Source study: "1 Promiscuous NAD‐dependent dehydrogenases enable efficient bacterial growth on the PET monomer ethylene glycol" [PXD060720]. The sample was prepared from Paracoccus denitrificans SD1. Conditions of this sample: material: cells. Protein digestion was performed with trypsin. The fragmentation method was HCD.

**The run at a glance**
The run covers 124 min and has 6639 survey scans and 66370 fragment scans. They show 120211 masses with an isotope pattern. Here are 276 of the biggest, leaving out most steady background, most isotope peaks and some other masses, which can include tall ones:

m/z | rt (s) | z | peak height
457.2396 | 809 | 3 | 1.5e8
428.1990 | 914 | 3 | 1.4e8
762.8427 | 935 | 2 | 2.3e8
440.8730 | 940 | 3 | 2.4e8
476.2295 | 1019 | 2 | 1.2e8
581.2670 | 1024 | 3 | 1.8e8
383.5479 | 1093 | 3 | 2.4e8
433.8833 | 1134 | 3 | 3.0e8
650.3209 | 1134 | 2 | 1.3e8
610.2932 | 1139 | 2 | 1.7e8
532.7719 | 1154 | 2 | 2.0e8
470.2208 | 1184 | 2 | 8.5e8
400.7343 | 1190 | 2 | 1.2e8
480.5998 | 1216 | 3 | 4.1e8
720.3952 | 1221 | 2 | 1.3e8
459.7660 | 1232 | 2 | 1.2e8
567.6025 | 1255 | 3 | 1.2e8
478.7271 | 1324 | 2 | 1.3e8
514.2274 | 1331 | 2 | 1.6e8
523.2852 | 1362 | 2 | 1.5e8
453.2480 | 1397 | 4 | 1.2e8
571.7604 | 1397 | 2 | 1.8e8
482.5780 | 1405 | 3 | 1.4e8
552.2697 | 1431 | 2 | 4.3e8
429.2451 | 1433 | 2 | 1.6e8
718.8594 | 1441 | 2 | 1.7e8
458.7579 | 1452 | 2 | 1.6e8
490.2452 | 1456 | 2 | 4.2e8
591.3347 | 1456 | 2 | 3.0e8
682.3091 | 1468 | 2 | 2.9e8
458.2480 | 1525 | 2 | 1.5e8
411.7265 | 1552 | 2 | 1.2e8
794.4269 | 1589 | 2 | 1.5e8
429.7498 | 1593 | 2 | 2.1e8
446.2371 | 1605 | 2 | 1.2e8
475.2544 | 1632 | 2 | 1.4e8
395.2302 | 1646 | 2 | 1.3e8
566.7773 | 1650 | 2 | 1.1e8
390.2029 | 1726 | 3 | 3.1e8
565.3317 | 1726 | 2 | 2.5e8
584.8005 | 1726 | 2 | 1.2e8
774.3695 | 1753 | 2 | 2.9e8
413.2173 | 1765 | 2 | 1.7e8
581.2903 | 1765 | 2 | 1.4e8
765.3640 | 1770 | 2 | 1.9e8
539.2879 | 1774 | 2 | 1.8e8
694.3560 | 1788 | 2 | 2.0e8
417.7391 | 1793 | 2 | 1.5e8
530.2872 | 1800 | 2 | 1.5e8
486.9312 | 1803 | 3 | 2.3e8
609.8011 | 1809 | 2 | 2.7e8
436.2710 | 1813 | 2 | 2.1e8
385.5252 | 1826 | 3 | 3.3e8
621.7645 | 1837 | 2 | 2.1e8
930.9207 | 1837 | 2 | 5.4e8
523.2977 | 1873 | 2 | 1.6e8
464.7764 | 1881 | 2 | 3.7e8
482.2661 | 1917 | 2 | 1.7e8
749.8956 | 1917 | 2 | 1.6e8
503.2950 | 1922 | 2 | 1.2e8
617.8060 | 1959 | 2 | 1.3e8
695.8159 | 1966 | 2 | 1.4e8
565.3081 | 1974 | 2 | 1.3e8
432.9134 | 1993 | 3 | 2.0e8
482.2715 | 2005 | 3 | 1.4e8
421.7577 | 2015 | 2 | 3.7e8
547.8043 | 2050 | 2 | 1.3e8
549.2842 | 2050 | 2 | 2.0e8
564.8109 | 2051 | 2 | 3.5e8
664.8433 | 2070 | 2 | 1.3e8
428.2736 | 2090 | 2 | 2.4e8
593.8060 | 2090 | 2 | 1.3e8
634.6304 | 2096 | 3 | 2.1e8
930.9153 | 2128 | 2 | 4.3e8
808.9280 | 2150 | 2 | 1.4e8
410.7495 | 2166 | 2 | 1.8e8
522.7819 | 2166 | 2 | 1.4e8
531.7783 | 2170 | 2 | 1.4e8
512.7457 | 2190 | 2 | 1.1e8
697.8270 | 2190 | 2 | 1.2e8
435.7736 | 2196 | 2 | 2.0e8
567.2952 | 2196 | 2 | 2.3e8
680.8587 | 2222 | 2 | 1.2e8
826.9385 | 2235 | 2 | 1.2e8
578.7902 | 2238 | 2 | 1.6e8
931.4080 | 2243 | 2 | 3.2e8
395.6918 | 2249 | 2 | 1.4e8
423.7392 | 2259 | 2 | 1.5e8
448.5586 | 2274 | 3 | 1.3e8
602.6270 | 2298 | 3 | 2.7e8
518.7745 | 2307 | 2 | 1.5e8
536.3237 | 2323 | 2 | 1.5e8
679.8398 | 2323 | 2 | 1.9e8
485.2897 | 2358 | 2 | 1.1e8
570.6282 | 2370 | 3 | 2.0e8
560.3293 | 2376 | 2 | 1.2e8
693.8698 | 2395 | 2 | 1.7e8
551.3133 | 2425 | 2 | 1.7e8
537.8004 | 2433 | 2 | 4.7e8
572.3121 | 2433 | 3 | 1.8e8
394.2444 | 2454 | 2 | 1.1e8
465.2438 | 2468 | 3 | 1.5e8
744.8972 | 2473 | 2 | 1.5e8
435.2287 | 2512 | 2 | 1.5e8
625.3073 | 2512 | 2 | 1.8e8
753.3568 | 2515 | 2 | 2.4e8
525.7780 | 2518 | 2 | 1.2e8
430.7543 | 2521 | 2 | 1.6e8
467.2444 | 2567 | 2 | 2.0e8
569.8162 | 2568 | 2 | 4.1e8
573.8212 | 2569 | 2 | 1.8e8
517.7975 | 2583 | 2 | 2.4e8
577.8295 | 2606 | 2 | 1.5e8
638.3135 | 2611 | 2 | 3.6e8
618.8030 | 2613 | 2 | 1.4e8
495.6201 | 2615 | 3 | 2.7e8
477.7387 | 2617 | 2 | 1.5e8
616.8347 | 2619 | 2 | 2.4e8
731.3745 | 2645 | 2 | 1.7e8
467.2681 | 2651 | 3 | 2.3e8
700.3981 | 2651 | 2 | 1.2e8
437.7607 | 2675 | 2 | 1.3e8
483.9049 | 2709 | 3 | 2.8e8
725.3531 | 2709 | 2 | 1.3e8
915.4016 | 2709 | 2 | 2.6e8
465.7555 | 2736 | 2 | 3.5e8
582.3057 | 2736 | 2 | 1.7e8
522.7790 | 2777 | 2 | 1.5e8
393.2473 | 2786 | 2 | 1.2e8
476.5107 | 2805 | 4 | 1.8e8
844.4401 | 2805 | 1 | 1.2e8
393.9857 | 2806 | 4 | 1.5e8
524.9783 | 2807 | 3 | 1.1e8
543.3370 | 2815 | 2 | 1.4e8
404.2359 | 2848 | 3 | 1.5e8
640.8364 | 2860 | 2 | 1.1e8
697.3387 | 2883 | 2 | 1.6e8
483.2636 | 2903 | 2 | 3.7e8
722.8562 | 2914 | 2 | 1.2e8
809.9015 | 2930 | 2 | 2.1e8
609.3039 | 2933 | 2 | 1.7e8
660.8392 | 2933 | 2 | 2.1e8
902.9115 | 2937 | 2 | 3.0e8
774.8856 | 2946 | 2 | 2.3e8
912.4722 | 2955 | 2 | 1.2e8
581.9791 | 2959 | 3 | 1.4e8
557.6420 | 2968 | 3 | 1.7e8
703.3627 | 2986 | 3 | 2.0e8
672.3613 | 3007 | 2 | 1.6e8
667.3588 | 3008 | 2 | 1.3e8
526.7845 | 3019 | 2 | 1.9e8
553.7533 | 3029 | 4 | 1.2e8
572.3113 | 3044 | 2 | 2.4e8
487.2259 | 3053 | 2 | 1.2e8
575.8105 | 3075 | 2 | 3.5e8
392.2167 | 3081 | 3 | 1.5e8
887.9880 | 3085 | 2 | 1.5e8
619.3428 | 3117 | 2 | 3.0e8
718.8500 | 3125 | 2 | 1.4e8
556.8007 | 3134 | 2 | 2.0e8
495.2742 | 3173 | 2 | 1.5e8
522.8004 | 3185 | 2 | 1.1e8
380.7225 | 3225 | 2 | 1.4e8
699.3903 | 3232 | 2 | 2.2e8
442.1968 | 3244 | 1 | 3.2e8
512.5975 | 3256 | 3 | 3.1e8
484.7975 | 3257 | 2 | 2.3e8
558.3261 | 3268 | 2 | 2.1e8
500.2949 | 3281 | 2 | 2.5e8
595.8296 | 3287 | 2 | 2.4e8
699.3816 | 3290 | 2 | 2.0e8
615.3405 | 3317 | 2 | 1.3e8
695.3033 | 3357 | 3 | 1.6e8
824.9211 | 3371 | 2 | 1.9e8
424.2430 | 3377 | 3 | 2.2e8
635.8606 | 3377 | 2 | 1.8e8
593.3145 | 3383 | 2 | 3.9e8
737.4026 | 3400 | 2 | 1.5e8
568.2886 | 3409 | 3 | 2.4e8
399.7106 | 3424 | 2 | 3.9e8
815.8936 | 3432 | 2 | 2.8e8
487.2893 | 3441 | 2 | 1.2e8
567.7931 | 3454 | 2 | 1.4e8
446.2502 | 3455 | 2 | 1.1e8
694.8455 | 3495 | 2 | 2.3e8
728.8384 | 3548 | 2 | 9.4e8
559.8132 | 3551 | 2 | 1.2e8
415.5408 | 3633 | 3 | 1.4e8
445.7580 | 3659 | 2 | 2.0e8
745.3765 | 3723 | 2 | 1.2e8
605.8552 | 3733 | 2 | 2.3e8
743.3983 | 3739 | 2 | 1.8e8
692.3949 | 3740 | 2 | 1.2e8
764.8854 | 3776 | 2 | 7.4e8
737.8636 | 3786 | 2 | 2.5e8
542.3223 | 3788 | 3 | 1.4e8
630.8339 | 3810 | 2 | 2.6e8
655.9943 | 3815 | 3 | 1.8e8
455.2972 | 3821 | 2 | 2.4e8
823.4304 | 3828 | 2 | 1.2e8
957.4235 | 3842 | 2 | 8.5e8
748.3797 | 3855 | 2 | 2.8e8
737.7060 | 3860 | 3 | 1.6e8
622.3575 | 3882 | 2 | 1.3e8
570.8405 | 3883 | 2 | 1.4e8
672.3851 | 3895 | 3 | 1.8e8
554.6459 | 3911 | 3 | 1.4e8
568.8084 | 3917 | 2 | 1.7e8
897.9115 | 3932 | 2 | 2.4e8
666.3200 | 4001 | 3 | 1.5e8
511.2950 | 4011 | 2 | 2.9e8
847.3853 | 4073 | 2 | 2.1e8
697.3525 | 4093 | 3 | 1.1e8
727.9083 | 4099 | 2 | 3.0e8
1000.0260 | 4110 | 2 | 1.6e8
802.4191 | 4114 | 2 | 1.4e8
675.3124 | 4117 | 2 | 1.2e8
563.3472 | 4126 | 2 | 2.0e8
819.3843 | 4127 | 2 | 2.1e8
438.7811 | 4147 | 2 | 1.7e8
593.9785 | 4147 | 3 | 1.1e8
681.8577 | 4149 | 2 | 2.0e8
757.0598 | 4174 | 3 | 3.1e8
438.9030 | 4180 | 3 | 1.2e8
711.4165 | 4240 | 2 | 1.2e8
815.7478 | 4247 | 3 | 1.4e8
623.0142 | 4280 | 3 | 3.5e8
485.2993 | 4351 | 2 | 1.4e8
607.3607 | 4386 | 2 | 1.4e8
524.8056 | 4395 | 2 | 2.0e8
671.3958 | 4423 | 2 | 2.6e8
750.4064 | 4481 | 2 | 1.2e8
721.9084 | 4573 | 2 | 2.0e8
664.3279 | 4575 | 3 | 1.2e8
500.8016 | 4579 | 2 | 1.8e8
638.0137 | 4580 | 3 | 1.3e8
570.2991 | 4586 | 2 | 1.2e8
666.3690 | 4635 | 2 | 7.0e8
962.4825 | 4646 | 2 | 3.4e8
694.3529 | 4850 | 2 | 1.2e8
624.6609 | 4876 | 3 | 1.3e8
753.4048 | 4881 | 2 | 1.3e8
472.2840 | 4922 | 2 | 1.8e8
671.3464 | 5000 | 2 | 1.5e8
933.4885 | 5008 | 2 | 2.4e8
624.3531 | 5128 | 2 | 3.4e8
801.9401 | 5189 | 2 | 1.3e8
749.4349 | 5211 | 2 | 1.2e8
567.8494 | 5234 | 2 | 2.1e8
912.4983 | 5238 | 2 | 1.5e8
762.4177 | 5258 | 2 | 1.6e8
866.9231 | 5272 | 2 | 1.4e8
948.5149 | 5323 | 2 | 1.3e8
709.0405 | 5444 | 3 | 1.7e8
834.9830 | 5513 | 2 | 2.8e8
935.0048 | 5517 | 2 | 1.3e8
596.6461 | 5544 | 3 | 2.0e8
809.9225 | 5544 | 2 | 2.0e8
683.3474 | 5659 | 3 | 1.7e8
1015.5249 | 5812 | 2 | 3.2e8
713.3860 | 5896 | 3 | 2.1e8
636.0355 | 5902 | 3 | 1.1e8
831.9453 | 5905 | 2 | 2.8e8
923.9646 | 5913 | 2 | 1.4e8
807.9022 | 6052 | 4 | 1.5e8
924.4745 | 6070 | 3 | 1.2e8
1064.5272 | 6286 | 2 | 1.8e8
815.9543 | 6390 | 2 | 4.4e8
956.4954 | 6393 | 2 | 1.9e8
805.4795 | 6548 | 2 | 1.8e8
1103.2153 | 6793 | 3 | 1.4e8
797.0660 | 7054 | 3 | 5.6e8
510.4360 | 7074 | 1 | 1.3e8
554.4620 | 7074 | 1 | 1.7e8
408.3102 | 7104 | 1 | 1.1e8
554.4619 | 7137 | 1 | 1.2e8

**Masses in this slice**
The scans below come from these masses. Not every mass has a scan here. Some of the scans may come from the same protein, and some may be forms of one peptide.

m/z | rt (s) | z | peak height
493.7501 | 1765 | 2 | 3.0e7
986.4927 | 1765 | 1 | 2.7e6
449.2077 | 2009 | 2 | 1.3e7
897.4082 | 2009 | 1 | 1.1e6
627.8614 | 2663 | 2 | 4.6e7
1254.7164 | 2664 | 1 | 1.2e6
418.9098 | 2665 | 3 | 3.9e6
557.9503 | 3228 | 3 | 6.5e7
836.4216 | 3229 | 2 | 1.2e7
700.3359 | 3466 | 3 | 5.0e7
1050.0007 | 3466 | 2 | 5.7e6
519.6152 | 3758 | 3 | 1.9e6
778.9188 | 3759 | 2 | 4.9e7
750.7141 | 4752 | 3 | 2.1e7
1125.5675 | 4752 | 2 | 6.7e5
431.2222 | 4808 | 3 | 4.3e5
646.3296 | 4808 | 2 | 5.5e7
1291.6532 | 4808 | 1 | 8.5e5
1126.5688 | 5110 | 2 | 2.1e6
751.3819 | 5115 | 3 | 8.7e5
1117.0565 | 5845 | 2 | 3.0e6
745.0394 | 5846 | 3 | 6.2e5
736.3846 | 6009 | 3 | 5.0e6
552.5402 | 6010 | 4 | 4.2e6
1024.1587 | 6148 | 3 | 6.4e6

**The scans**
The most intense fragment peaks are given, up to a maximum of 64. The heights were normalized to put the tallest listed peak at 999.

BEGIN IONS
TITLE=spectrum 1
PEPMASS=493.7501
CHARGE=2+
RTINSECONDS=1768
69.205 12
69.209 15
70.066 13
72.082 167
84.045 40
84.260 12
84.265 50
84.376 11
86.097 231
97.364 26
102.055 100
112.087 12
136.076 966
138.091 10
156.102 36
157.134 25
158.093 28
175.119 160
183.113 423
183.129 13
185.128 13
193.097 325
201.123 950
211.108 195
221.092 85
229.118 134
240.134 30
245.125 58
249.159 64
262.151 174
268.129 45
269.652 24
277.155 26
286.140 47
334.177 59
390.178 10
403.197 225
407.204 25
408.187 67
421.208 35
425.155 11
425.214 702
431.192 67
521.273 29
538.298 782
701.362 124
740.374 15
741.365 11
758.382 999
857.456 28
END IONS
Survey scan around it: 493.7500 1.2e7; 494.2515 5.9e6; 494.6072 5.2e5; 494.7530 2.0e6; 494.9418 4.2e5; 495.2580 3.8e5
Putative IDs:
1. EVGYIYSR, confident
Peak assignments:
758.38 y6
136.08 imm(Y)
201.12 a2
538.30 y4
425.21 y3
193.10 internal GY-CO
86.10 imm(L/I)
211.11 b2-H2O
262.15 y2
72.08 imm(V)
175.12 y1
229.12 b2
701.36 y5
102.06 a1
221.09 internal GY
408.19 y3-NH3
431.19 b4-H2O
249.16 internal YI-CO
334.18 internal GYI
245.13 y2-NH3
286.14 b3
268.13 b3-H2O
84.05 imm(E-H2O)
521.27 y4-NH3
857.46 y7
158.09 y1-NH3
277.16 internal YI
407.20 y3-H2O
269.65 y4++
740.37 y6-H2O
112.09 imm(R-NH3)

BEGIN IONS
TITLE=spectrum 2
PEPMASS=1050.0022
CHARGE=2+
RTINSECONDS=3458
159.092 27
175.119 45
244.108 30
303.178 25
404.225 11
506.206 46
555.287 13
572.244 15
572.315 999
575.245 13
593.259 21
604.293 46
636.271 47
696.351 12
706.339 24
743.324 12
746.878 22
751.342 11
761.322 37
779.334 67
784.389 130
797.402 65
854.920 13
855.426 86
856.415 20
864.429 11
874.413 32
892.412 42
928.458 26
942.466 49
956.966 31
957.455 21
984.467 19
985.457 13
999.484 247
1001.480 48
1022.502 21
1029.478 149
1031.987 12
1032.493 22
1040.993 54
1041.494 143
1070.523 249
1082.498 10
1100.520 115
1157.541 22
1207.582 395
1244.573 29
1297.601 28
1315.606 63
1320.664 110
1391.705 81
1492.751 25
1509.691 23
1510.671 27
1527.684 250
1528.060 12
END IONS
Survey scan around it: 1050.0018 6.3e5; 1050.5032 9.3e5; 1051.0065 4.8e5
Putative IDs:
1. WGFDTTAIHAGSAPDPATGAR, confident
Peak assignments:
572.32 y6
1207.58 y13
1527.68 b15
1070.52 y12
999.48 y11
1029.48 b9
1041.49 prec-NH3++
784.39 y8
1100.52 b10
1320.66 y14
855.43 y9
1391.71 y15
779.33 b7
797.40 y17++
1315.61 b13
1040.99 prec-H2O++
942.47 y10
1001.48 a9
506.21 b4
604.29 y13++
175.12 y1
892.41 b8
761.32 b7-H2O
874.41 b8-H2O
956.97 y20++
244.11 b2
1244.57 b12
1297.60 b13-H2O
159.09 imm(W)
928.46 y19++
303.18 y3
1492.75 y16
746.88 y16++
1157.54 b11
555.29 y6-NH3
854.92 y18++
696.35 y15++
864.43 a8
404.23 y4
751.34 a7
1082.50 b10-H2O

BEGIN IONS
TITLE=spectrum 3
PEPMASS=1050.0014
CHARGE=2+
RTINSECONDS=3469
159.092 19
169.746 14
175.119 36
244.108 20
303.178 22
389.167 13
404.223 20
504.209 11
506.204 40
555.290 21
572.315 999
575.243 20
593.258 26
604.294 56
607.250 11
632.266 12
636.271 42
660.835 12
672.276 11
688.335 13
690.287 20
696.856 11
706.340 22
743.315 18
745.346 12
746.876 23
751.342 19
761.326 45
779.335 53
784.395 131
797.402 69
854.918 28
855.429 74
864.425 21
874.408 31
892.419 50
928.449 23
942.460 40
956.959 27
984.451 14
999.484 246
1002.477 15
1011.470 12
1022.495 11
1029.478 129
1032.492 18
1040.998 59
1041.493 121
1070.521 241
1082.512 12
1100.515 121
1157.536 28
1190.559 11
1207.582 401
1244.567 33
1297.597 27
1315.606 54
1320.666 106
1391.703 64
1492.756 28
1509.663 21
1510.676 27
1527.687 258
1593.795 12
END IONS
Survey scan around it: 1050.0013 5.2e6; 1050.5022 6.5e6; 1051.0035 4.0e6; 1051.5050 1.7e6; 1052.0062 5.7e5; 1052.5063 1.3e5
The same precursor as scan 2 and at about the same time. The peaks in common include scan 2's y14, y15, y16, y16++, y17++, y18++, y19++ and y20++.
Putative IDs:
1. WGFDTTAIHAGSAPDPATGAR, confident
Peak assignments:
572.32 y6
1207.58 y13
1527.69 b15
999.48 y11
1070.52 y12
784.40 y8
1029.48 b9
1041.49 prec-NH3++
1100.52 b10
1320.67 y14
855.43 y9
797.40 y17++
1391.70 y15
1041.00 prec-H2O++
604.29 y13++
1315.61 b13
779.34 b7
892.42 b8
761.33 b7-H2O
506.20 b4
942.46 y10
175.12 y1
1244.57 b12
874.41 b8-H2O
1157.54 b11
854.92 y18++
1492.76 y16
956.96 y20++
1297.60 b13-H2O
1510.68 b15-H2O isotope
928.45 y19++
746.88 y16++
303.18 y3
1509.66 b15-H2O
864.43 a8
555.29 y6-NH3
404.22 y4
244.11 b2
690.29 b6-H2O
159.09 imm(W)
751.34 a7
389.17 internal DTTA
1593.80 y17
1011.47 b9-H2O
660.84 y14++
1082.51 b10-H2O
607.25 b5
1190.56 y13-NH3

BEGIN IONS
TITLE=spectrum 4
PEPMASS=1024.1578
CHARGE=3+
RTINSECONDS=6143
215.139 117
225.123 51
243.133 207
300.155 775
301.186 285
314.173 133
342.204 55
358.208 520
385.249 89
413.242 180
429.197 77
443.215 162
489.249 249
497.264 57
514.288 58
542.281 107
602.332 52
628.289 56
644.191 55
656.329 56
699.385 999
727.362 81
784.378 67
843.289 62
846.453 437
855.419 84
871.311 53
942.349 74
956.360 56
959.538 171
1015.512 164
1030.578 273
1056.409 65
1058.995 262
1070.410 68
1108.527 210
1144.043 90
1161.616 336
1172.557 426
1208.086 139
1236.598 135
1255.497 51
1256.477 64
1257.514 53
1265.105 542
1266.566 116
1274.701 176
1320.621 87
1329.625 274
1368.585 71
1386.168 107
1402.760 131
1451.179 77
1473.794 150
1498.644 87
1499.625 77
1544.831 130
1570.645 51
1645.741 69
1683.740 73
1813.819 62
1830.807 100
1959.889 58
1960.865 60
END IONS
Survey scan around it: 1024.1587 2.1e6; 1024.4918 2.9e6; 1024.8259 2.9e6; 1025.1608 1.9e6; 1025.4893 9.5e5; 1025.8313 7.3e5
Putative IDs:
1. VAELEGGAGAVCCS[-18.0106]SGH[+15.9949]AAQIMALFPLMGPGK, tentative
Peak assignments:
699.39 y7
300.16 b3
1265.11 y27++
358.21 y4
846.45 y8
1172.56 y24++
1161.62 y11
301.19 y3
1329.63 y28++
1030.58 y10
1059.00 y21++
489.25 y5
1108.53 y22++
243.13 internal EL
413.24 b4
1274.70 y12
959.54 y9
443.22 internal AELE
1473.79 y14
1208.09 y25++
1236.60 y26++
314.17 internal AEL
1402.76 y13
1544.83 y15
215.14 internal EL-CO
1386.17 y29++
542.28 b5
1144.04 y23++
1320.62 y28-H2O++
855.42 b10
727.36 b8
429.20 internal ELEG
784.38 b9
514.29 a5
656.33 b7
602.33 y6
225.12 internal EL-H2O

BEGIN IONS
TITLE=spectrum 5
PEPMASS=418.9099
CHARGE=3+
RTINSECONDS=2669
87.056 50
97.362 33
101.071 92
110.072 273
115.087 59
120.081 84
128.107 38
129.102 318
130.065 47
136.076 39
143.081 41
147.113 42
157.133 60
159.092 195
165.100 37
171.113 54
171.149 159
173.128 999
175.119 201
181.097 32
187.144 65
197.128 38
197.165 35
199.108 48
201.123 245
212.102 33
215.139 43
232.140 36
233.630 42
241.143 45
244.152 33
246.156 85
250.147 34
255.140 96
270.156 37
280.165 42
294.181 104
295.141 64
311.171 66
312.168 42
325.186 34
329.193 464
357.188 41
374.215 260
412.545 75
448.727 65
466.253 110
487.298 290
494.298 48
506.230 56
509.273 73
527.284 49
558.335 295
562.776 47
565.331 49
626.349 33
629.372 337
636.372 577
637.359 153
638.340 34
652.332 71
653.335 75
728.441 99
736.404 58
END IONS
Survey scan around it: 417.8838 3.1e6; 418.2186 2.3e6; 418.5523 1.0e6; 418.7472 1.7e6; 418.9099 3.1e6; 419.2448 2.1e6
Putative IDs:
1. LTNPTVAALQAR, confident
Peak assignments:
629.37 y6
558.34 y5
487.30 y4
374.22 y3
175.12 y1
728.44 y7
101.07 imm(Q)
246.16 y2
509.27 b5-H2O
311.17 b3-H2O
187.14 a2
87.06 imm(N)
527.28 b5
215.14 b2
357.19 y3-NH3
197.13 b2-H2O
626.35 b6
244.15 y4++

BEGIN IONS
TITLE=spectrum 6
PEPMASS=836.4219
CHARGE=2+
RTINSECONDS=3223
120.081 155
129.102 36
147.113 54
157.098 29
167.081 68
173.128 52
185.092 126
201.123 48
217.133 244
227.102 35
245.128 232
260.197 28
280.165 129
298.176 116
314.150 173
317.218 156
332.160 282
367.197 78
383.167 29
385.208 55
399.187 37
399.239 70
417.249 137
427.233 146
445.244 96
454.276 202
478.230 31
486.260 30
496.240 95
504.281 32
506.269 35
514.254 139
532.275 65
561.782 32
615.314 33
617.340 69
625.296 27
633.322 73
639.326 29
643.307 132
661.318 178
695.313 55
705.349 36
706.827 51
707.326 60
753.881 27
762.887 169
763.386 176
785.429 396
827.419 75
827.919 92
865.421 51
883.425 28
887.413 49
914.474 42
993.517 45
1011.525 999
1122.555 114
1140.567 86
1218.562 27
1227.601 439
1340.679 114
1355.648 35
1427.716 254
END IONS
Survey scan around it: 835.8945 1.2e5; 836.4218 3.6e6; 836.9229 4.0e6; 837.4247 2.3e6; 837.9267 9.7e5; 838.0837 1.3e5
Putative IDs:
1. FPSLSEPEPAYHGLK, confident
Peak assignments:
1011.53 y9
1227.60 y11
785.43 y7
332.16 b3
1427.72 y13
217.13 a2
245.13 b2
454.28 y4
661.32 b6
763.39 y14++ isotope
314.15 b3-H2O
762.89 y14++
317.22 y3
120.08 imm(F)
427.23 b4-H2O
514.25 internal PSLSE
417.25 a4
643.31 b6-H2O
280.17 internal PSL-H2O
185.09 internal PS
298.18 internal PSL
1340.68 y12
1122.56 y10-H2O
445.24 b4
827.92 prec-H2O++ isotope
1140.57 y10
827.42 prec-H2O++
633.32 a6
617.34 y5
167.08 internal PS-H2O
532.28 b5
707.33 b13++ isotope
385.21 internal PSLS
695.31 internal PEPAYH
147.11 y1
173.13 internal SL-CO
706.83 b13++
887.41 b8
201.12 internal SL
993.52 y9-H2O
914.47 y8
129.10 y1-H2O
705.35 y13-H2O++
227.10 internal EP
506.27 y9++
504.28 a5
561.78 y10-H2O++
157.10 internal PS-CO
639.33 internal PAYHGL
260.20 y2
753.88 y14-H2O++
1218.56 b11

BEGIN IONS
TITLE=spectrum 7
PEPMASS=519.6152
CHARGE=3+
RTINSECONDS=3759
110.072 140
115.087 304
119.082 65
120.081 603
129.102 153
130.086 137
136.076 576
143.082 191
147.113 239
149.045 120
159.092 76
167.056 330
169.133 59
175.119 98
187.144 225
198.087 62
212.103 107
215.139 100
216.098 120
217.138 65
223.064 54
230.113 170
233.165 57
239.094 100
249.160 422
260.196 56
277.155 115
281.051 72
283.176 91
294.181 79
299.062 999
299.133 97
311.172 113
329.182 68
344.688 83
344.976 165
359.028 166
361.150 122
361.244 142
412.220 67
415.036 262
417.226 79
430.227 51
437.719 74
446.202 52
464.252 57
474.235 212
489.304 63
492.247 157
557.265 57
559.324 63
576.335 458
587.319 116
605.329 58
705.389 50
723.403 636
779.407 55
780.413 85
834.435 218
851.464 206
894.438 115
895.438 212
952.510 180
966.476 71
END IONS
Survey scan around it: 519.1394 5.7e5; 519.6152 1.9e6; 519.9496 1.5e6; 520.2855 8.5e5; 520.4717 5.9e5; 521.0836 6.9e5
Putative IDs:
1. LYGGTITQFSQTIK, confident
Peak assignments:
723.40 y6
120.08 imm(F)
136.08 imm(Y)
576.34 y5
249.16 a2
147.11 y1
187.14 internal TI-CO
834.44 b8
474.24 b5-H2O
851.46 y7
952.51 y8
230.11 internal TQ
492.25 b5
129.10 y1-H2O
361.24 y3
130.09 y1-NH3
216.10 internal SQ
587.32 b6-H2O
277.16 b2
212.10 internal TQ-H2O
215.14 internal TI
417.23 y7-H2O++
329.18 internal GGTI
489.30 y4
198.09 internal SQ-H2O
605.33 b6
464.25 a5
260.20 y2
430.23 internal SQTI
705.39 y6-H2O

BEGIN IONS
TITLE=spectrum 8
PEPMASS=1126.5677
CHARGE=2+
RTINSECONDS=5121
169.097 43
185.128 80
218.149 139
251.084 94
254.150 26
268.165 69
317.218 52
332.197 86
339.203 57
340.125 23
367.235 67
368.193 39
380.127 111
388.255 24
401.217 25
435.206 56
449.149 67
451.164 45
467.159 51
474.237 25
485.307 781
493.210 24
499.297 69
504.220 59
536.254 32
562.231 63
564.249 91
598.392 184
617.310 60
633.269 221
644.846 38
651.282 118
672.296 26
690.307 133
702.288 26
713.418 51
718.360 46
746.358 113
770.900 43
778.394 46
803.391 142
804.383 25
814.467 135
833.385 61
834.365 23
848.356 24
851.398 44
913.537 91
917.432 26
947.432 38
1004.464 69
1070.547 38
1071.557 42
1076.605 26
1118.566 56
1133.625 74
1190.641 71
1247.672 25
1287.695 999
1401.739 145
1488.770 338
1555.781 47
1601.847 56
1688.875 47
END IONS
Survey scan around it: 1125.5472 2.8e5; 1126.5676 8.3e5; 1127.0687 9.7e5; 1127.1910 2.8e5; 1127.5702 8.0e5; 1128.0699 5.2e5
Putative IDs:
1. AIFCESISNPGGYVTDIPAVAK, fairly confident
Peak assignments:
1287.70 y13
485.31 y5
1488.77 y15
633.27 b6-H2O
598.39 y6
1401.74 y14
218.15 y2
814.47 y8
651.28 b6
746.36 b7-H2O
380.13 internal FCE
251.08 internal FC
564.25 b5
913.54 y9
332.20 b3
185.13 b2
1133.63 y11
1190.64 y12
268.17 internal PAV
833.39 b8-H2O
339.20 internal PAVA
1601.85 y16
435.21 b4
317.22 y3
467.16 internal FCES
713.42 y7
1688.88 y17
851.40 b8
169.10 internal PA
947.43 b9-H2O
536.25 a5
1076.61 y10
474.24 internal PGGYV
493.21 internal IFCE
388.26 y4

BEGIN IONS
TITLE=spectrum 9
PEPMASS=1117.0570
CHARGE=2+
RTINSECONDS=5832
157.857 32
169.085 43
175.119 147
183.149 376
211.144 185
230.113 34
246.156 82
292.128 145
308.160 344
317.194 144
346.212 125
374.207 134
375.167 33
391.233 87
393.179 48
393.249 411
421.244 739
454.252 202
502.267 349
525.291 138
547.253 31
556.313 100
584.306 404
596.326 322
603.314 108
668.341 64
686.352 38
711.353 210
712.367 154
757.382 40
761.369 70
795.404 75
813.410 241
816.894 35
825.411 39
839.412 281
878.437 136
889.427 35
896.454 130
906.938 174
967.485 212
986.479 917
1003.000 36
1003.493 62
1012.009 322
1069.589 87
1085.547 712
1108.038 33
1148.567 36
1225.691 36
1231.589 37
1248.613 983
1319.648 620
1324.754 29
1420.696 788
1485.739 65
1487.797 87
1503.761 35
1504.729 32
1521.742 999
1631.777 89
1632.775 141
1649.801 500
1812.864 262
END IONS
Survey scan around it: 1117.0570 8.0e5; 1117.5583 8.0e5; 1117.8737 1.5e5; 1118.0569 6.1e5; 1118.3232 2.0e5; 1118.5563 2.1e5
Putative IDs:
1. [Gln->pyro-Glu]-QVPIYQTTAYVFQDAAHAAR, confident
Peak assignments:
1521.74 y14
1248.61 y11
986.48 y9
1420.70 y13
421.24 b4
1085.55 y10
1319.65 y12
1649.80 y15
393.25 a4
584.31 b5
183.15 internal PI-CO
502.27 internal PIYQ
308.16 b3
1012.01 y18++
596.33 y6
839.41 y8
1812.86 y16
813.41 b7
967.49 b9-H2O
711.35 y7
454.25 y4
211.14 internal PI
906.94 y16++
712.37 b6
175.12 y1
292.13 internal YQ
317.19 y3
1632.78 y15-NH3
525.29 y5
374.21 internal PIY
896.45 b8-H2O
603.31 internal PIYQT
556.31 a5
1631.78 y15-H2O
246.16 y2
795.40 b7-H2O
761.37 y14++
1003.49 y18-NH3++
393.18 internal YQT
825.41 y15++
1231.59 y11-NH3
1003.00 y18-H2O++
1148.57 b10
816.89 y15-NH3++
230.11 internal QT
375.17 internal YQT-H2O

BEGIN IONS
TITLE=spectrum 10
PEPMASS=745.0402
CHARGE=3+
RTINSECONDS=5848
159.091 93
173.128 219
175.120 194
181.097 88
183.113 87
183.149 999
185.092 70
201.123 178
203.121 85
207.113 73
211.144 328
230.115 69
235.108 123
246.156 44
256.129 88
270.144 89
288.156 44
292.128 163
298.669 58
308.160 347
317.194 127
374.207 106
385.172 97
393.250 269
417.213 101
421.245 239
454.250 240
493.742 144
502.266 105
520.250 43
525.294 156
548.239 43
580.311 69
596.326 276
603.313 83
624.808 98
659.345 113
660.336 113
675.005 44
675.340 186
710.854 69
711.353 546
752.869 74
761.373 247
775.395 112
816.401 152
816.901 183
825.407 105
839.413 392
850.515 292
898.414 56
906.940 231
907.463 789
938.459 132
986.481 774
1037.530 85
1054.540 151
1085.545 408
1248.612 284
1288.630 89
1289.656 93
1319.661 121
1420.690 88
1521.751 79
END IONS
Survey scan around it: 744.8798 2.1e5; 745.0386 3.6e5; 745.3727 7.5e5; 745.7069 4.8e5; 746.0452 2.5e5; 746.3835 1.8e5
Same neutral mass as scan 9, at another charge and at about the same time. Recurring here: scan 9's y10, y11, y12, y13, y14, y14++, y15++ and y16++.
Putative IDs:
1. [Gln->pyro-Glu]-QVPIYQTTAYVFQDAAHAAR, confident
Peak assignments:
183.15 internal PI-CO
986.48 y9
711.35 y7
1085.55 y10
839.41 y8
308.16 b3
211.14 internal PI
1248.61 y11
596.33 y6
393.25 a4
761.37 y14++
454.25 y4
421.25 b4
906.94 y16++
175.12 y1
816.90 y15-NH3++
292.13 internal YQ
525.29 y5
816.40 y15-H2O++
493.74 y9++
317.19 y3
235.11 internal AY
1319.66 y12
660.34 y12++
374.21 internal PIY
502.27 internal PIYQ
825.41 y15++
624.81 y11++
1420.69 y13
183.11 a2
603.31 internal PIYQT
1521.75 y14
752.87 y14-NH3++
207.11 internal AY-CO
710.85 y13++
230.12 internal QT
298.67 y6++
898.41 y16-NH3++
675.01 y18+++
246.16 y2

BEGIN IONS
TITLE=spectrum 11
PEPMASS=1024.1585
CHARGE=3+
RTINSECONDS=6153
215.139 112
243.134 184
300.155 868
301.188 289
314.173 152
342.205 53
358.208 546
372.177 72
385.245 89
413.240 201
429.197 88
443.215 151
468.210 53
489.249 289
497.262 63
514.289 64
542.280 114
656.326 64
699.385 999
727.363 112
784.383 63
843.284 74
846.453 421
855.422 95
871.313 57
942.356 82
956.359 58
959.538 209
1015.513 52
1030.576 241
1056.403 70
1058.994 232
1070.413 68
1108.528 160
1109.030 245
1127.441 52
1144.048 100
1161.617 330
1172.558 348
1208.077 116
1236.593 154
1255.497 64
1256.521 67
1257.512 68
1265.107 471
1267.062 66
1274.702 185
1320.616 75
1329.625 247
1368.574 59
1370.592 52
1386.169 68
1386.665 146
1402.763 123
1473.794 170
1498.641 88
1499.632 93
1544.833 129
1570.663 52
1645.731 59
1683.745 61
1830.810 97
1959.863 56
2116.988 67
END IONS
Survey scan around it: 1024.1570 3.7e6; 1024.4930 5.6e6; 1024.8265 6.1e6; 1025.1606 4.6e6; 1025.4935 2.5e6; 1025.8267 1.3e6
Putative IDs:
1. VAELEGGAGAVCCS[-18.0106]SGH[+15.9949]AAQIMALFPLMGPGK, tentative
Peak assignments:
699.39 y7
300.16 b3
358.21 y4
1265.11 y27++
846.45 y8
1172.56 y24++
1161.62 y11
301.19 y3
489.25 y5
1329.63 y28++
1109.03 y22++ isotope
1030.58 y10
1058.99 y21++
959.54 y9
413.24 b4
1274.70 y12
243.13 internal EL
1473.79 y14
1108.53 y22++
1236.59 y26++
314.17 internal AEL
443.22 internal AELE
1386.67 y29++ isotope
1544.83 y15
1402.76 y13
1208.08 y25++
542.28 b5
215.14 internal EL-CO
727.36 b8
1144.05 y23++
855.42 b10
385.25 a4
429.20 internal ELEG
1320.62 y28-H2O++
372.18 internal ELE
1386.17 y29++
2116.99 y21
656.33 b7
514.29 a5
784.38 b9

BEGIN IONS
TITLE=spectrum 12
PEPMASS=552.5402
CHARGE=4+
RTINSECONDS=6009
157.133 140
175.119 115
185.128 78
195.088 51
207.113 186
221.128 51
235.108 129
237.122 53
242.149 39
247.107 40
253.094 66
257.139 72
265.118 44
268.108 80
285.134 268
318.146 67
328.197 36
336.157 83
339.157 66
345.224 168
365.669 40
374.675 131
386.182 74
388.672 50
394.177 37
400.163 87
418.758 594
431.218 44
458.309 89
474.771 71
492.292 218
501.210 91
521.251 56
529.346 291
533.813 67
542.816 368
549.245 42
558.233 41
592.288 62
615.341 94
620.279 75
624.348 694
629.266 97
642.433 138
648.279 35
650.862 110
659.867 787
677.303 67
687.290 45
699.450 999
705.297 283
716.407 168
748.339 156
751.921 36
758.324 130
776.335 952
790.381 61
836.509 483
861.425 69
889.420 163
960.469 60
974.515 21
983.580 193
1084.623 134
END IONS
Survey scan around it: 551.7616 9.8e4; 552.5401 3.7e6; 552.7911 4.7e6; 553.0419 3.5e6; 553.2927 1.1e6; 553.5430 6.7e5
Putative IDs:
1. FHDTFGALAYTFHGIAIGLR, confident
Peak assignments:
699.45 y7
776.34 b7
659.87 y12++
624.35 y11++
418.76 y8++
836.51 y8
542.82 y10++
529.35 y5
705.30 b6
285.13 b2
492.29 y9++
983.58 y9
207.11 internal AY-CO
345.22 y3
716.41 y13++
889.42 b8
748.34 a7
157.13 internal AL-CO
642.43 y6
1084.62 y10
758.32 b7-H2O
235.11 internal AY
175.12 y1
650.86 y12-H2O++
615.34 y11-H2O++
501.21 b4
458.31 y4
400.16 b3
336.16 internal AYT
185.13 internal AL
620.28 a5
386.18 internal TFH
257.14 a2
861.43 a8
318.15 internal AYT-H2O
677.30 a6
533.81 y10-H2O++
253.09 internal HD
237.12 internal YT-CO
195.09 internal HG
388.67 b7++
687.29 b6-H2O
265.12 internal YT
549.25 internal YTFH
247.11 internal YT-H2O
242.15 internal GAL
328.20 y3-NH3
751.92 y14++
648.28 b5

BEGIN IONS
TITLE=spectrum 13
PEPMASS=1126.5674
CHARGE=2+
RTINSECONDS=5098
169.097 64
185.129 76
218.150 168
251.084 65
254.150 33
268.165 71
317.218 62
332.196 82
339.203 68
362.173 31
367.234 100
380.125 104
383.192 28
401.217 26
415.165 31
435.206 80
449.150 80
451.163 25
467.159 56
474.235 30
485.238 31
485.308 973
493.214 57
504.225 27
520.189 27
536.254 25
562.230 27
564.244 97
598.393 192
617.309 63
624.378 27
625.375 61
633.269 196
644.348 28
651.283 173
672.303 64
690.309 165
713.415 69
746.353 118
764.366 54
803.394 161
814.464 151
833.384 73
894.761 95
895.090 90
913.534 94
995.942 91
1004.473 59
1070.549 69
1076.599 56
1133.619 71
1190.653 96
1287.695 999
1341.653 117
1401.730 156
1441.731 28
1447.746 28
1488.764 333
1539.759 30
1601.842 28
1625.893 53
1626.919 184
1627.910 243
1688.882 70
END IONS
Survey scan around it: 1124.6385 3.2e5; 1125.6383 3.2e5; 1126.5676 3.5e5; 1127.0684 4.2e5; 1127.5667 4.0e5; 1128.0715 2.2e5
The same precursor as scan 8 and at about the same time. Shared peaks include that scan's y10, y11, y12, y13, y14, y15, y16 and y17.
Putative IDs:
1. AIFCESISNPGGYVTDIPAVAK, fairly confident
Peak assignments:
1287.70 y13
485.31 y5
1488.76 y15
633.27 b6-H2O
598.39 y6
651.28 b6
218.15 y2
1401.73 y14
814.46 y8
746.35 b7-H2O
380.13 internal FCE
564.24 b5
1190.65 y12
913.53 y9
332.20 b3
435.21 b4
185.13 b2
833.38 b8-H2O
1133.62 y11
268.17 internal PAV
1688.88 y17
713.42 y7
339.20 internal PAVA
251.08 internal FC
169.10 internal PA
317.22 y3
493.21 internal IFCE
467.16 internal FCES
1076.60 y10
764.37 b7
474.24 internal PGGYV
1601.84 y16
644.35 y13++
536.25 a5

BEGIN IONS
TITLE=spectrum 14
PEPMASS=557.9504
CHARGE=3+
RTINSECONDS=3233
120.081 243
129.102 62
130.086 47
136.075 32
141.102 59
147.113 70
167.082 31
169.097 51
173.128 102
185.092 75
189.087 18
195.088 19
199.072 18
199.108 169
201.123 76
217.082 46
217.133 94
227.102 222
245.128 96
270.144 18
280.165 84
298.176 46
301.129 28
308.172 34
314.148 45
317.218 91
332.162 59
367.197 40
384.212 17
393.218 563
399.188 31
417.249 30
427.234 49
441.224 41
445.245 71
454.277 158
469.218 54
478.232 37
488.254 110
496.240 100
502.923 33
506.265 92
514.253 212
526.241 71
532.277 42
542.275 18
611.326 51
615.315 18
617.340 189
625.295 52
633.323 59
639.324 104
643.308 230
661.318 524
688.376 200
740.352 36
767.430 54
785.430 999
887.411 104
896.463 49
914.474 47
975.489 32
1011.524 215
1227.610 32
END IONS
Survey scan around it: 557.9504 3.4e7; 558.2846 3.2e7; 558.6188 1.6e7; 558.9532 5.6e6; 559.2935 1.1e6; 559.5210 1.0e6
The same neutral mass as scan 6, at another charge and at about the same time. Recurring here: that scan's y3, y4, y5, y7, y8, y9, y9++ and y11.
Putative IDs:
1. FPSLSEPEPAYHGLK, confident
Peak assignments:
785.43 y7
393.22 y7++
661.32 b6
120.08 imm(F)
643.31 b6-H2O
227.10 internal EP
1011.52 y9
514.25 internal PSLSE
688.38 y6
617.34 y5
199.11 internal EP-CO
454.28 y4
639.32 internal PAYHGL
887.41 b8
173.13 internal SL-CO
245.13 b2
217.13 a2
506.27 y9++
317.22 y3
280.17 internal PSL-H2O
201.12 internal SL
185.09 internal PS
445.25 b4
526.24 internal PAYHG
147.11 y1
129.10 y1-H2O
332.16 b3
141.10 internal PA-CO
633.32 a6
469.22 internal PAYH
169.10 internal PA
427.23 b4-H2O
896.46 y8-H2O
130.09 y1-NH3
914.47 y8
298.18 internal PSL
217.08 internal SE
314.15 b3-H2O
532.28 b5
308.17 internal HGL
136.08 imm(Y)
1227.61 y11
167.08 internal PS-H2O
417.25 a4
301.13 internal YH
195.09 internal HG
189.09 internal SE-CO
199.07 internal SE-H2O

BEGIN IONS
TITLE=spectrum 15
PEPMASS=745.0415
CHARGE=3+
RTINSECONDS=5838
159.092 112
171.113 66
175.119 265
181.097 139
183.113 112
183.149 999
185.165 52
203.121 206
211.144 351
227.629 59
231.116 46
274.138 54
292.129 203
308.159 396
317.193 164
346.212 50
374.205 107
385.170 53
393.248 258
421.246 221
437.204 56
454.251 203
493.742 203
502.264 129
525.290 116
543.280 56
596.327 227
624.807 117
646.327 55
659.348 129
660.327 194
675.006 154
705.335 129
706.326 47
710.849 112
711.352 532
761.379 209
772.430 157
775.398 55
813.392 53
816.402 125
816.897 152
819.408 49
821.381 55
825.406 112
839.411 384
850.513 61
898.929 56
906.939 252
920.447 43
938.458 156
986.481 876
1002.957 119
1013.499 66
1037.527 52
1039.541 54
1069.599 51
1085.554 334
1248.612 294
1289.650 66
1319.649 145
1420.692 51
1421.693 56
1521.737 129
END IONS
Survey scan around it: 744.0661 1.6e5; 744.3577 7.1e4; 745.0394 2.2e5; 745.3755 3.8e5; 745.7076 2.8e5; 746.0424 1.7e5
The same neutral mass as scan 9, in a different charge state and at about the same time. The peaks in common include scan 9's y10, y11, y12, y13, y14, y14++, y15++ and y16++.
Putative IDs:
1. [Gln->pyro-Glu]-QVPIYQTTAYVFQDAAHAAR, confident
Peak assignments:
183.15 internal PI-CO
986.48 y9
711.35 y7
308.16 b3
839.41 y8
211.14 internal PI
1085.55 y10
1248.61 y11
175.12 y1
393.25 a4
906.94 y16++
596.33 y6
421.25 b4
761.38 y14++
493.74 y9++
454.25 y4
660.33 y12++
317.19 y3
675.01 y18+++
816.90 y15-NH3++
1319.65 y12
1521.74 y14
502.26 internal PIYQ
816.40 y15-H2O++
624.81 y11++
525.29 y5
710.85 y13++
825.41 y15++
183.11 a2
374.21 internal PIY
227.63 y4++
543.28 y10++
1421.69 y13 isotope
437.20 internal TTAY
274.14 internal TTA
1420.69 y13
Likely co-fragmented peptide: GAYGLDGLYVGVPTVIGAGGIER/3 at m/z 745.40, with b3 292.13, y7 659.35, y8 772.43, y11 1069.60

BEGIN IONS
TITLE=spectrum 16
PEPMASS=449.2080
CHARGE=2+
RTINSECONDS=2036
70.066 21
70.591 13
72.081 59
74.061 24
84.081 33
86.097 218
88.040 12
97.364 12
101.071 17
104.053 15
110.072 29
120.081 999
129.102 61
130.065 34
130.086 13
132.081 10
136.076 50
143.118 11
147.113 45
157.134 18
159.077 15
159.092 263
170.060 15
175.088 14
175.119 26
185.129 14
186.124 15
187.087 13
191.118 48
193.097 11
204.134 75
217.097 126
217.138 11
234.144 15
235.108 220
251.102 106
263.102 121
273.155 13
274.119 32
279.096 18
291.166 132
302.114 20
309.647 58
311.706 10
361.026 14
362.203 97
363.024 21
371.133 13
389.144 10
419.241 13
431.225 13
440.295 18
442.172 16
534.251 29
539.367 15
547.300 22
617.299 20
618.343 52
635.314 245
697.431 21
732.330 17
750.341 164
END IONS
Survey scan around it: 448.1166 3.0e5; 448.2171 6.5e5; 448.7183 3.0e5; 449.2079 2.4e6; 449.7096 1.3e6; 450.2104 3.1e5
Putative IDs:
1. FDWSASGK, confident
Peak assignments:
120.08 imm(F)
159.09 imm(W)
635.31 y6
235.11 a2
750.34 y7
291.17 y3
263.10 b2
362.20 y4
204.13 y2
129.10 y1-H2O
309.65 y6-NH3++
147.11 y1
84.08 imm(K-NH3)
274.12 internal WS
617.30 y6-H2O
302.11 internal DW
732.33 y7-H2O
186.12 y2-H2O
159.08 internal SA
431.23 y5-H2O
273.16 y3-H2O
130.09 y1-NH3
371.13 internal DWS-H2O
88.04 imm(D)
389.14 internal DWS

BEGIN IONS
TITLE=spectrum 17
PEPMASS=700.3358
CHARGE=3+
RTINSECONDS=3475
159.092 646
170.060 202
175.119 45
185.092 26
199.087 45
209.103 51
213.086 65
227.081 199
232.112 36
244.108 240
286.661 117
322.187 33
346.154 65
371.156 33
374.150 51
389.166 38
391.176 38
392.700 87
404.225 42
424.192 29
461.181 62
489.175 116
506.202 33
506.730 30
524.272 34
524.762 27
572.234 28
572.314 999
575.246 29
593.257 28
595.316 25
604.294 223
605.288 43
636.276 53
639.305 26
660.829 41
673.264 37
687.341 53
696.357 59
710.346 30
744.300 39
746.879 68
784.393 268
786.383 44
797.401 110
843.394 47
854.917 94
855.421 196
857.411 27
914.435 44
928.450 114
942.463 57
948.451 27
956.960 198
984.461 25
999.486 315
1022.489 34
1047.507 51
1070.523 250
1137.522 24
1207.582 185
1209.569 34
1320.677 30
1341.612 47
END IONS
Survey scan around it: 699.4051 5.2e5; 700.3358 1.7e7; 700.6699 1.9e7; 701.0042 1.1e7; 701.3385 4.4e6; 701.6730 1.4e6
The same neutral mass as scan 3, at another charge and at about the same time. Shared peaks include scan 3's y13, y13++, y14++, y16++, y17++, y18++, y19++ and y20++.
Putative IDs:
1. WGFDTTAIHAGSAPDPATGAR, confident
Peak assignments:
572.31 y6
159.09 imm(W)
999.49 y11
784.39 y8
1070.52 y12
244.11 b2
604.29 y13++
956.96 y20++
1207.58 y13
286.66 y6++
928.45 y19++
797.40 y17++
854.92 y18++
392.70 y8++
746.88 y16++
213.09 internal PD
696.36 y15++
942.46 y10
687.34 y7
209.10 internal HA
175.12 y1
404.23 y4
660.83 y14++
389.17 internal DTTA
391.18 b3
506.20 b4
371.16 internal SAPD
322.19 internal AIH
948.45 y20-NH3++
185.09 internal PD-CO

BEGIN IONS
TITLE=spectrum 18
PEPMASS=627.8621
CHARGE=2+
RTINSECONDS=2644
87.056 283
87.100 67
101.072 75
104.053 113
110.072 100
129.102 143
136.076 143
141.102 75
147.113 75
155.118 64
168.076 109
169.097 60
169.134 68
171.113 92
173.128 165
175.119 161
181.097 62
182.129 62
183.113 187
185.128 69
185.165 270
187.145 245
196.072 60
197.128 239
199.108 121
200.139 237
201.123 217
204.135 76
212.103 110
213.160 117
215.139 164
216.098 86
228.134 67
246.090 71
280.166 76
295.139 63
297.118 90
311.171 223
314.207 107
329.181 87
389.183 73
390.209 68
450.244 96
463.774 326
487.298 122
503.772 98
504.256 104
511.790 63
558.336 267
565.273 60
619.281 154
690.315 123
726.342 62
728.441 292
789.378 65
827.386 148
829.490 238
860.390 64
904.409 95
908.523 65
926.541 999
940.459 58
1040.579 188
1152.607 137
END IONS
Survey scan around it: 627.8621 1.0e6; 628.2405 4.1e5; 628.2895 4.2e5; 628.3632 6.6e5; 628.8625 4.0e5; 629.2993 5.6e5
The same neutral mass as scan 5, at another charge and at about the same time. Recurring here: scan 5's b2, y1, y4, y5 and y7.
Putative IDs:
1. LTNPTVAALQAR, confident
Peak assignments:
926.54 y9
463.77 y9++
728.44 y7
87.06 imm(N)
558.34 y5
187.15 a2
197.13 b2-H2O
829.49 y8
311.17 b3-H2O
201.12 internal TV
1040.58 y10
183.11 internal TV-H2O
173.13 internal TV-CO
215.14 b2
175.12 y1
487.30 y4
199.11 internal PT
212.10 internal NP
171.11 internal VA
329.18 b3
216.10 internal TN
101.07 imm(Q)
185.13 internal AL
908.52 y9-H2O
511.79 y10-H2O++
181.10 internal PT-H2O

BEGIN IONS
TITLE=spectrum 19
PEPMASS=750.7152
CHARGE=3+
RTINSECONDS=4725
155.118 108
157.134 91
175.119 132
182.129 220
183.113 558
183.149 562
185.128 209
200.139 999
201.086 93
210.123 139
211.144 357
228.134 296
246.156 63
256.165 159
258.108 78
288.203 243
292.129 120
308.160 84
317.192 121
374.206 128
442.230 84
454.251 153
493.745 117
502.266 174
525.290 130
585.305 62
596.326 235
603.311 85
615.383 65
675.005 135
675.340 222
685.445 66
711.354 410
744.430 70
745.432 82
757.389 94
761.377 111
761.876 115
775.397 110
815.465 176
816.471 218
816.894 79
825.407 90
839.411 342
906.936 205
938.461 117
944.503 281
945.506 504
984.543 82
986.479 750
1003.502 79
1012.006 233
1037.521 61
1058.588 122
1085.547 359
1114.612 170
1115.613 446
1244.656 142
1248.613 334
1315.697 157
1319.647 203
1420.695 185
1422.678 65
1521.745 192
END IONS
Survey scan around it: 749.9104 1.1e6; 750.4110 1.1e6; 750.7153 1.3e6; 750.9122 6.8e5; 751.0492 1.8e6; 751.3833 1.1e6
Compared with scan 15, this peptide measures about 17.02 Da heavier. The peaks in common include scan 15's y11, y12, y13, y14, y14++, y15++, y16++ and y18+++.
Putative IDs:
1. QVPIYQTTAYVFQDAAHAAR, confident
Peak assignments:
200.14 a2
986.48 y9
183.15 internal PI-CO
711.35 y7
1085.55 y10
211.14 internal PI
839.41 y8
1248.61 y11
228.13 b2
596.33 y6
1012.01 y18++
675.34 y18+++ isotope
906.94 y16++
1319.65 y12
1521.75 y14
1420.70 y13
502.27 internal PIYQ
454.25 y4
210.12 b2-H2O
675.01 y18+++
175.12 y1
525.29 y5
374.21 internal PIY
317.19 y3
292.13 internal YQ
493.75 y9++
761.88 y14++ isotope
761.38 y14++
825.41 y15++
603.31 internal PIYQT
308.16 b3-NH3
816.89 y15-NH3++
258.11 internal DAA
246.16 y2
Likely co-fragmented peptide: LAAEGIEAEVIDLR/2 at m/z 749.91, with b2 185.13, b3 256.17, y2 288.20, b5 442.23, y5 615.38, y6 744.43, y7 815.47, y8 944.50, y10 1114.61

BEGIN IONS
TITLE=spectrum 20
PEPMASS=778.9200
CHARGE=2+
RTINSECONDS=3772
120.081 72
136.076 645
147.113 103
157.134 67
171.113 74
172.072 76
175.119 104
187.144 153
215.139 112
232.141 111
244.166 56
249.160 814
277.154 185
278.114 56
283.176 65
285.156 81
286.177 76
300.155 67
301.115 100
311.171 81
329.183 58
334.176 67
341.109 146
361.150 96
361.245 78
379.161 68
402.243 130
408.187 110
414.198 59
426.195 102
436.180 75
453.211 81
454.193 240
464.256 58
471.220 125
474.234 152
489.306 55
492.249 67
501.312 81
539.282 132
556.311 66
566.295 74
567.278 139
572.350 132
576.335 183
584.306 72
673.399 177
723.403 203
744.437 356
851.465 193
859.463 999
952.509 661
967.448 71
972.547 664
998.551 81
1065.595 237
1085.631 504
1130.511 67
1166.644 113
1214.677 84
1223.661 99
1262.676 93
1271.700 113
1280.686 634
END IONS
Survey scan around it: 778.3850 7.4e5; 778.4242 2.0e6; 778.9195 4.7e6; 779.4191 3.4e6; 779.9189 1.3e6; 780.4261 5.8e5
The same neutral mass as scan 7, in a different charge state and at about the same time. The peaks in common include scan 7's b5, y1, y3, y4, y5, y6, y7 and y8.
Putative IDs:
1. LYGGTITQFSQTIK, confident
Peak assignments:
249.16 a2
952.51 y8
136.08 imm(Y)
1280.69 y12
1065.60 y9
723.40 y6
851.47 y7
277.15 b2
576.34 y5
187.14 internal TI-CO
474.23 b5-H2O
1166.64 y10
215.14 internal TI
147.11 y1
1223.66 y11
1262.68 y12-H2O
361.25 y3
120.08 imm(F)
379.16 internal YGGT
334.18 b3
492.25 b5
329.18 internal GGTI
278.11 internal YGG
489.31 y4
Likely co-fragmented peptide: LGNGELIDATAVNIR/2 at m/z 778.42, with b2 171.11, y1 175.12, b3 285.16, b5 471.22, y4 501.31, y5 572.35, b6 584.31, y6 673.40, y7 744.44, y8 859.46, y9 972.55, y10 1085.63, y11 1214.68, y12 1271.70

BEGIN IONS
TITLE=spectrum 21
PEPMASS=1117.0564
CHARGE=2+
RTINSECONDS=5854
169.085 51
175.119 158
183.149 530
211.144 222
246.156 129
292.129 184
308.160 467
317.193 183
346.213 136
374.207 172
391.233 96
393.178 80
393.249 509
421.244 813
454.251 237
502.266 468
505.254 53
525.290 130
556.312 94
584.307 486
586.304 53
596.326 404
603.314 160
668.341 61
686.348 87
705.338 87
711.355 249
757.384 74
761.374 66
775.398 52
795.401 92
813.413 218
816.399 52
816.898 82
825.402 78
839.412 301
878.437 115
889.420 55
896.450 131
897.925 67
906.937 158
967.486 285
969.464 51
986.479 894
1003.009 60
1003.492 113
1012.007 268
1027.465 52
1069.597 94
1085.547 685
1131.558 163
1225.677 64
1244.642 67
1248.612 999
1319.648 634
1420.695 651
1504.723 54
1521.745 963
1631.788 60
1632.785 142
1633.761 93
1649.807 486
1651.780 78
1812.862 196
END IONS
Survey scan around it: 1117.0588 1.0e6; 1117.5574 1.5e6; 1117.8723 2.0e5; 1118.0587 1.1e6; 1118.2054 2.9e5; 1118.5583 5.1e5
The same neutral mass as scan 10, in a different charge state and at about the same time. The peaks in common include scan 10's y10, y11, y12, y13, y14, y14++, y15++ and y16++.
Putative IDs:
1. [Gln->pyro-Glu]-QVPIYQTTAYVFQDAAHAAR, confident
Peak assignments:
1248.61 y11
1521.75 y14
986.48 y9
421.24 b4
1085.55 y10
1420.70 y13
1319.65 y12
183.15 internal PI-CO
393.25 a4
584.31 b5
1649.81 y15
502.27 internal PIYQ
308.16 b3
596.33 y6
839.41 y8
967.49 b9-H2O
1012.01 y18++
711.36 y7
454.25 y4
211.14 internal PI
813.41 b7
1812.86 y16
292.13 internal YQ
317.19 y3
374.21 internal PIY
603.31 internal PIYQT
175.12 y1
906.94 y16++
1632.79 y15-NH3
896.45 b8-H2O
525.29 y5
246.16 y2
1003.49 y18-NH3++
556.31 a5
795.40 b7-H2O
816.90 y15-NH3++
393.18 internal YQT
825.40 y15++
897.93 y16-H2O++
761.37 y14++
1631.79 y15-H2O
816.40 y15-H2O++

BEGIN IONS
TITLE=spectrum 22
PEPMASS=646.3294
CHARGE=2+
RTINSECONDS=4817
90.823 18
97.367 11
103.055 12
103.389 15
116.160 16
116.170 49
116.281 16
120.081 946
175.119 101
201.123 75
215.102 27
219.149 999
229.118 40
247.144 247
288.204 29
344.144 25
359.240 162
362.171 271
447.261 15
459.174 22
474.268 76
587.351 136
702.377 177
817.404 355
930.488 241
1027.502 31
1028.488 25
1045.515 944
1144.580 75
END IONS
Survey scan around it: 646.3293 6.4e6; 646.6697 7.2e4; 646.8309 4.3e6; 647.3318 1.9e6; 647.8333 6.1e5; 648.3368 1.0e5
Putative IDs:
1. FVDLDDLDALR, confident
Peak assignments:
219.15 a2
120.08 imm(F)
1045.52 y9
817.40 y7
362.17 b3
247.14 b2
930.49 y8
702.38 y6
359.24 y3
587.35 y5
175.12 y1
474.27 y4
1144.58 y10
201.12 internal DL-CO
229.12 internal DL
1027.50 y9-H2O
288.20 y2
215.10 internal VD
1028.49 y9-NH3
344.14 internal DLD
459.17 internal DLDD

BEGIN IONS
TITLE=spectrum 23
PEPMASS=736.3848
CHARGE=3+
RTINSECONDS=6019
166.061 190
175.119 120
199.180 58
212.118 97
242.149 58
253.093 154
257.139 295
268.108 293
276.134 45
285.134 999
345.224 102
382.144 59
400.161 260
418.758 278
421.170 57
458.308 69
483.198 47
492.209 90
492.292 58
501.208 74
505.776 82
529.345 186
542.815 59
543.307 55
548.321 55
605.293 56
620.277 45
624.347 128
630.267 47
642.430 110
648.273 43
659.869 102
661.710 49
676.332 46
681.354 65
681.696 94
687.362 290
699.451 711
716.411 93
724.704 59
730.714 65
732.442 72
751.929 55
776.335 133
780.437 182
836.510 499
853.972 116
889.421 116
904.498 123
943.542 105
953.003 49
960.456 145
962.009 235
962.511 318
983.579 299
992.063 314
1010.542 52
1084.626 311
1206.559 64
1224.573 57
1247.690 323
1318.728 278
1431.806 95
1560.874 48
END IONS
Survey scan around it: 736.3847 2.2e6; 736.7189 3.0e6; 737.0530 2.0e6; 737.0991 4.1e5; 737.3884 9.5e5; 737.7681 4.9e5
The same neutral mass as scan 12, at another charge and at about the same time. The peaks in common include that scan's y9, y9++, y10, y10++, y11++, y12++, y13++ and y14++.
Putative IDs:
1. FHDTFGALAYTFHGIAIGLR, confident
Peak assignments:
285.13 b2
699.45 y7
836.51 y8
1247.69 y11
962.51 y18++ isotope
1084.63 y10
983.58 y9
257.14 a2
687.36 y19+++
418.76 y8++
1318.73 y12
400.16 b3
962.01 y18++
529.35 y5
780.44 y15++
253.09 internal HD
960.46 b9
776.34 b7
624.35 y11++
904.50 y17++
175.12 y1
889.42 b8
853.97 y16++
642.43 y6
345.22 y3
659.87 y12++
1431.81 y13
716.41 y13++
501.21 b4
458.31 y4
730.71 prec-NH3+++
1206.56 b11-H2O
542.82 y10++
242.15 internal GAL
492.29 y9++
421.17 internal DTFG
1224.57 b11
751.93 y14++
953.00 y18-H2O++
630.27 b5-H2O
483.20 b4-H2O
276.13 internal FGA
648.27 b5

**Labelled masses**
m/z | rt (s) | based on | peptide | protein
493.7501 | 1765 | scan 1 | EVGYIYSR | O-acetylhomoserine sulfhydrolase (A1B3D2)
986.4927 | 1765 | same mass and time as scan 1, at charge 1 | EVGYIYSR | O-acetylhomoserine sulfhydrolase (A1B3D2)
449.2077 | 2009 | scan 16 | FDWSASGK | O-acetylhomoserine sulfhydrolase (A1B3D2)
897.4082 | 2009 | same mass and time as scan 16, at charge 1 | FDWSASGK | O-acetylhomoserine sulfhydrolase (A1B3D2)
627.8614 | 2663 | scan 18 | LTNPTVAALQAR | O-acetylhomoserine sulfhydrolase (A1B3D2)
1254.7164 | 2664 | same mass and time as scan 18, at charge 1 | LTNPTVAALQAR | O-acetylhomoserine sulfhydrolase (A1B3D2)
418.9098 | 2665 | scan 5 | LTNPTVAALQAR | O-acetylhomoserine sulfhydrolase (A1B3D2)
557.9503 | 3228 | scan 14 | FPSLSEPEPAYHGLK | O-acetylhomoserine sulfhydrolase (A1B3D2)
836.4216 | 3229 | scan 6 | FPSLSEPEPAYHGLK | O-acetylhomoserine sulfhydrolase (A1B3D2)
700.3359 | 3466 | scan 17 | WGFDTTAIHAGSAPDPATGAR | O-acetylhomoserine sulfhydrolase (A1B3D2)
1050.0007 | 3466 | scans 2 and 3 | WGFDTTAIHAGSAPDPATGAR | O-acetylhomoserine sulfhydrolase (A1B3D2)
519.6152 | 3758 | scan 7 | LYGGTITQFSQTIK | O-acetylhomoserine sulfhydrolase (A1B3D2)
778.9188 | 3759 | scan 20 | LYGGTITQFSQTIK | O-acetylhomoserine sulfhydrolase (A1B3D2)
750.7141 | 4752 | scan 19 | QVPIYQTTAYVFQDAAHAAR | O-acetylhomoserine sulfhydrolase (A1B3D2)
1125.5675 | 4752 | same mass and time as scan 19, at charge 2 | QVPIYQTTAYVFQDAAHAAR | O-acetylhomoserine sulfhydrolase (A1B3D2)
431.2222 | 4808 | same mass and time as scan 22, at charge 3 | FVDLDDLDALR | O-acetylhomoserine sulfhydrolase (A1B3D2)
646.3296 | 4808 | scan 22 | FVDLDDLDALR | O-acetylhomoserine sulfhydrolase (A1B3D2)
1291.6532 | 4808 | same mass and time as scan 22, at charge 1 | FVDLDDLDALR | O-acetylhomoserine sulfhydrolase (A1B3D2)
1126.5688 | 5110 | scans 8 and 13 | AIFCESISNPGGYVTDIPAVAK | O-acetylhomoserine sulfhydrolase (A1B3D2)
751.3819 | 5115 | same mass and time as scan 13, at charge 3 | AIFCESISNPGGYVTDIPAVAK | O-acetylhomoserine sulfhydrolase (A1B3D2)
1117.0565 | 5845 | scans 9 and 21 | [Gln->pyro-Glu]-QVPIYQTTAYVFQDAAHAAR | O-acetylhomoserine sulfhydrolase (A1B3D2)
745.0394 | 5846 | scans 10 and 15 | [Gln->pyro-Glu]-QVPIYQTTAYVFQDAAHAAR | O-acetylhomoserine sulfhydrolase (A1B3D2)
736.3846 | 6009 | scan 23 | FHDTFGALAYTFHGIAIGLR | O-acetylhomoserine sulfhydrolase (A1B3D2)
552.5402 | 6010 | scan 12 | FHDTFGALAYTFHGIAIGLR | O-acetylhomoserine sulfhydrolase (A1B3D2)
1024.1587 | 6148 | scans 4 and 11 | VAELEGGAGAVCCS[-18.0106]SGH[+15.9949]AAQIMALFPLMGPGK (only a guess) | O-acetylhomoserine sulfhydrolase (A1B3D2), if the peptide is right

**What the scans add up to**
- Scans 1, 2, 3, 5, 6, 7, 8, 9, 10, 12, 13, 14, 15, 16, 17, 18, 19, 20, 21, 22 and 23: 10 peptides of O-acetylhomoserine sulfhydrolase (Pden_1933, A1B3D2). These scans cover residues 5-45, 51-70, 110-123, 131-141, 150-171 and 227-269 of its 428 residues. Scans 4 and 11 may belong here too.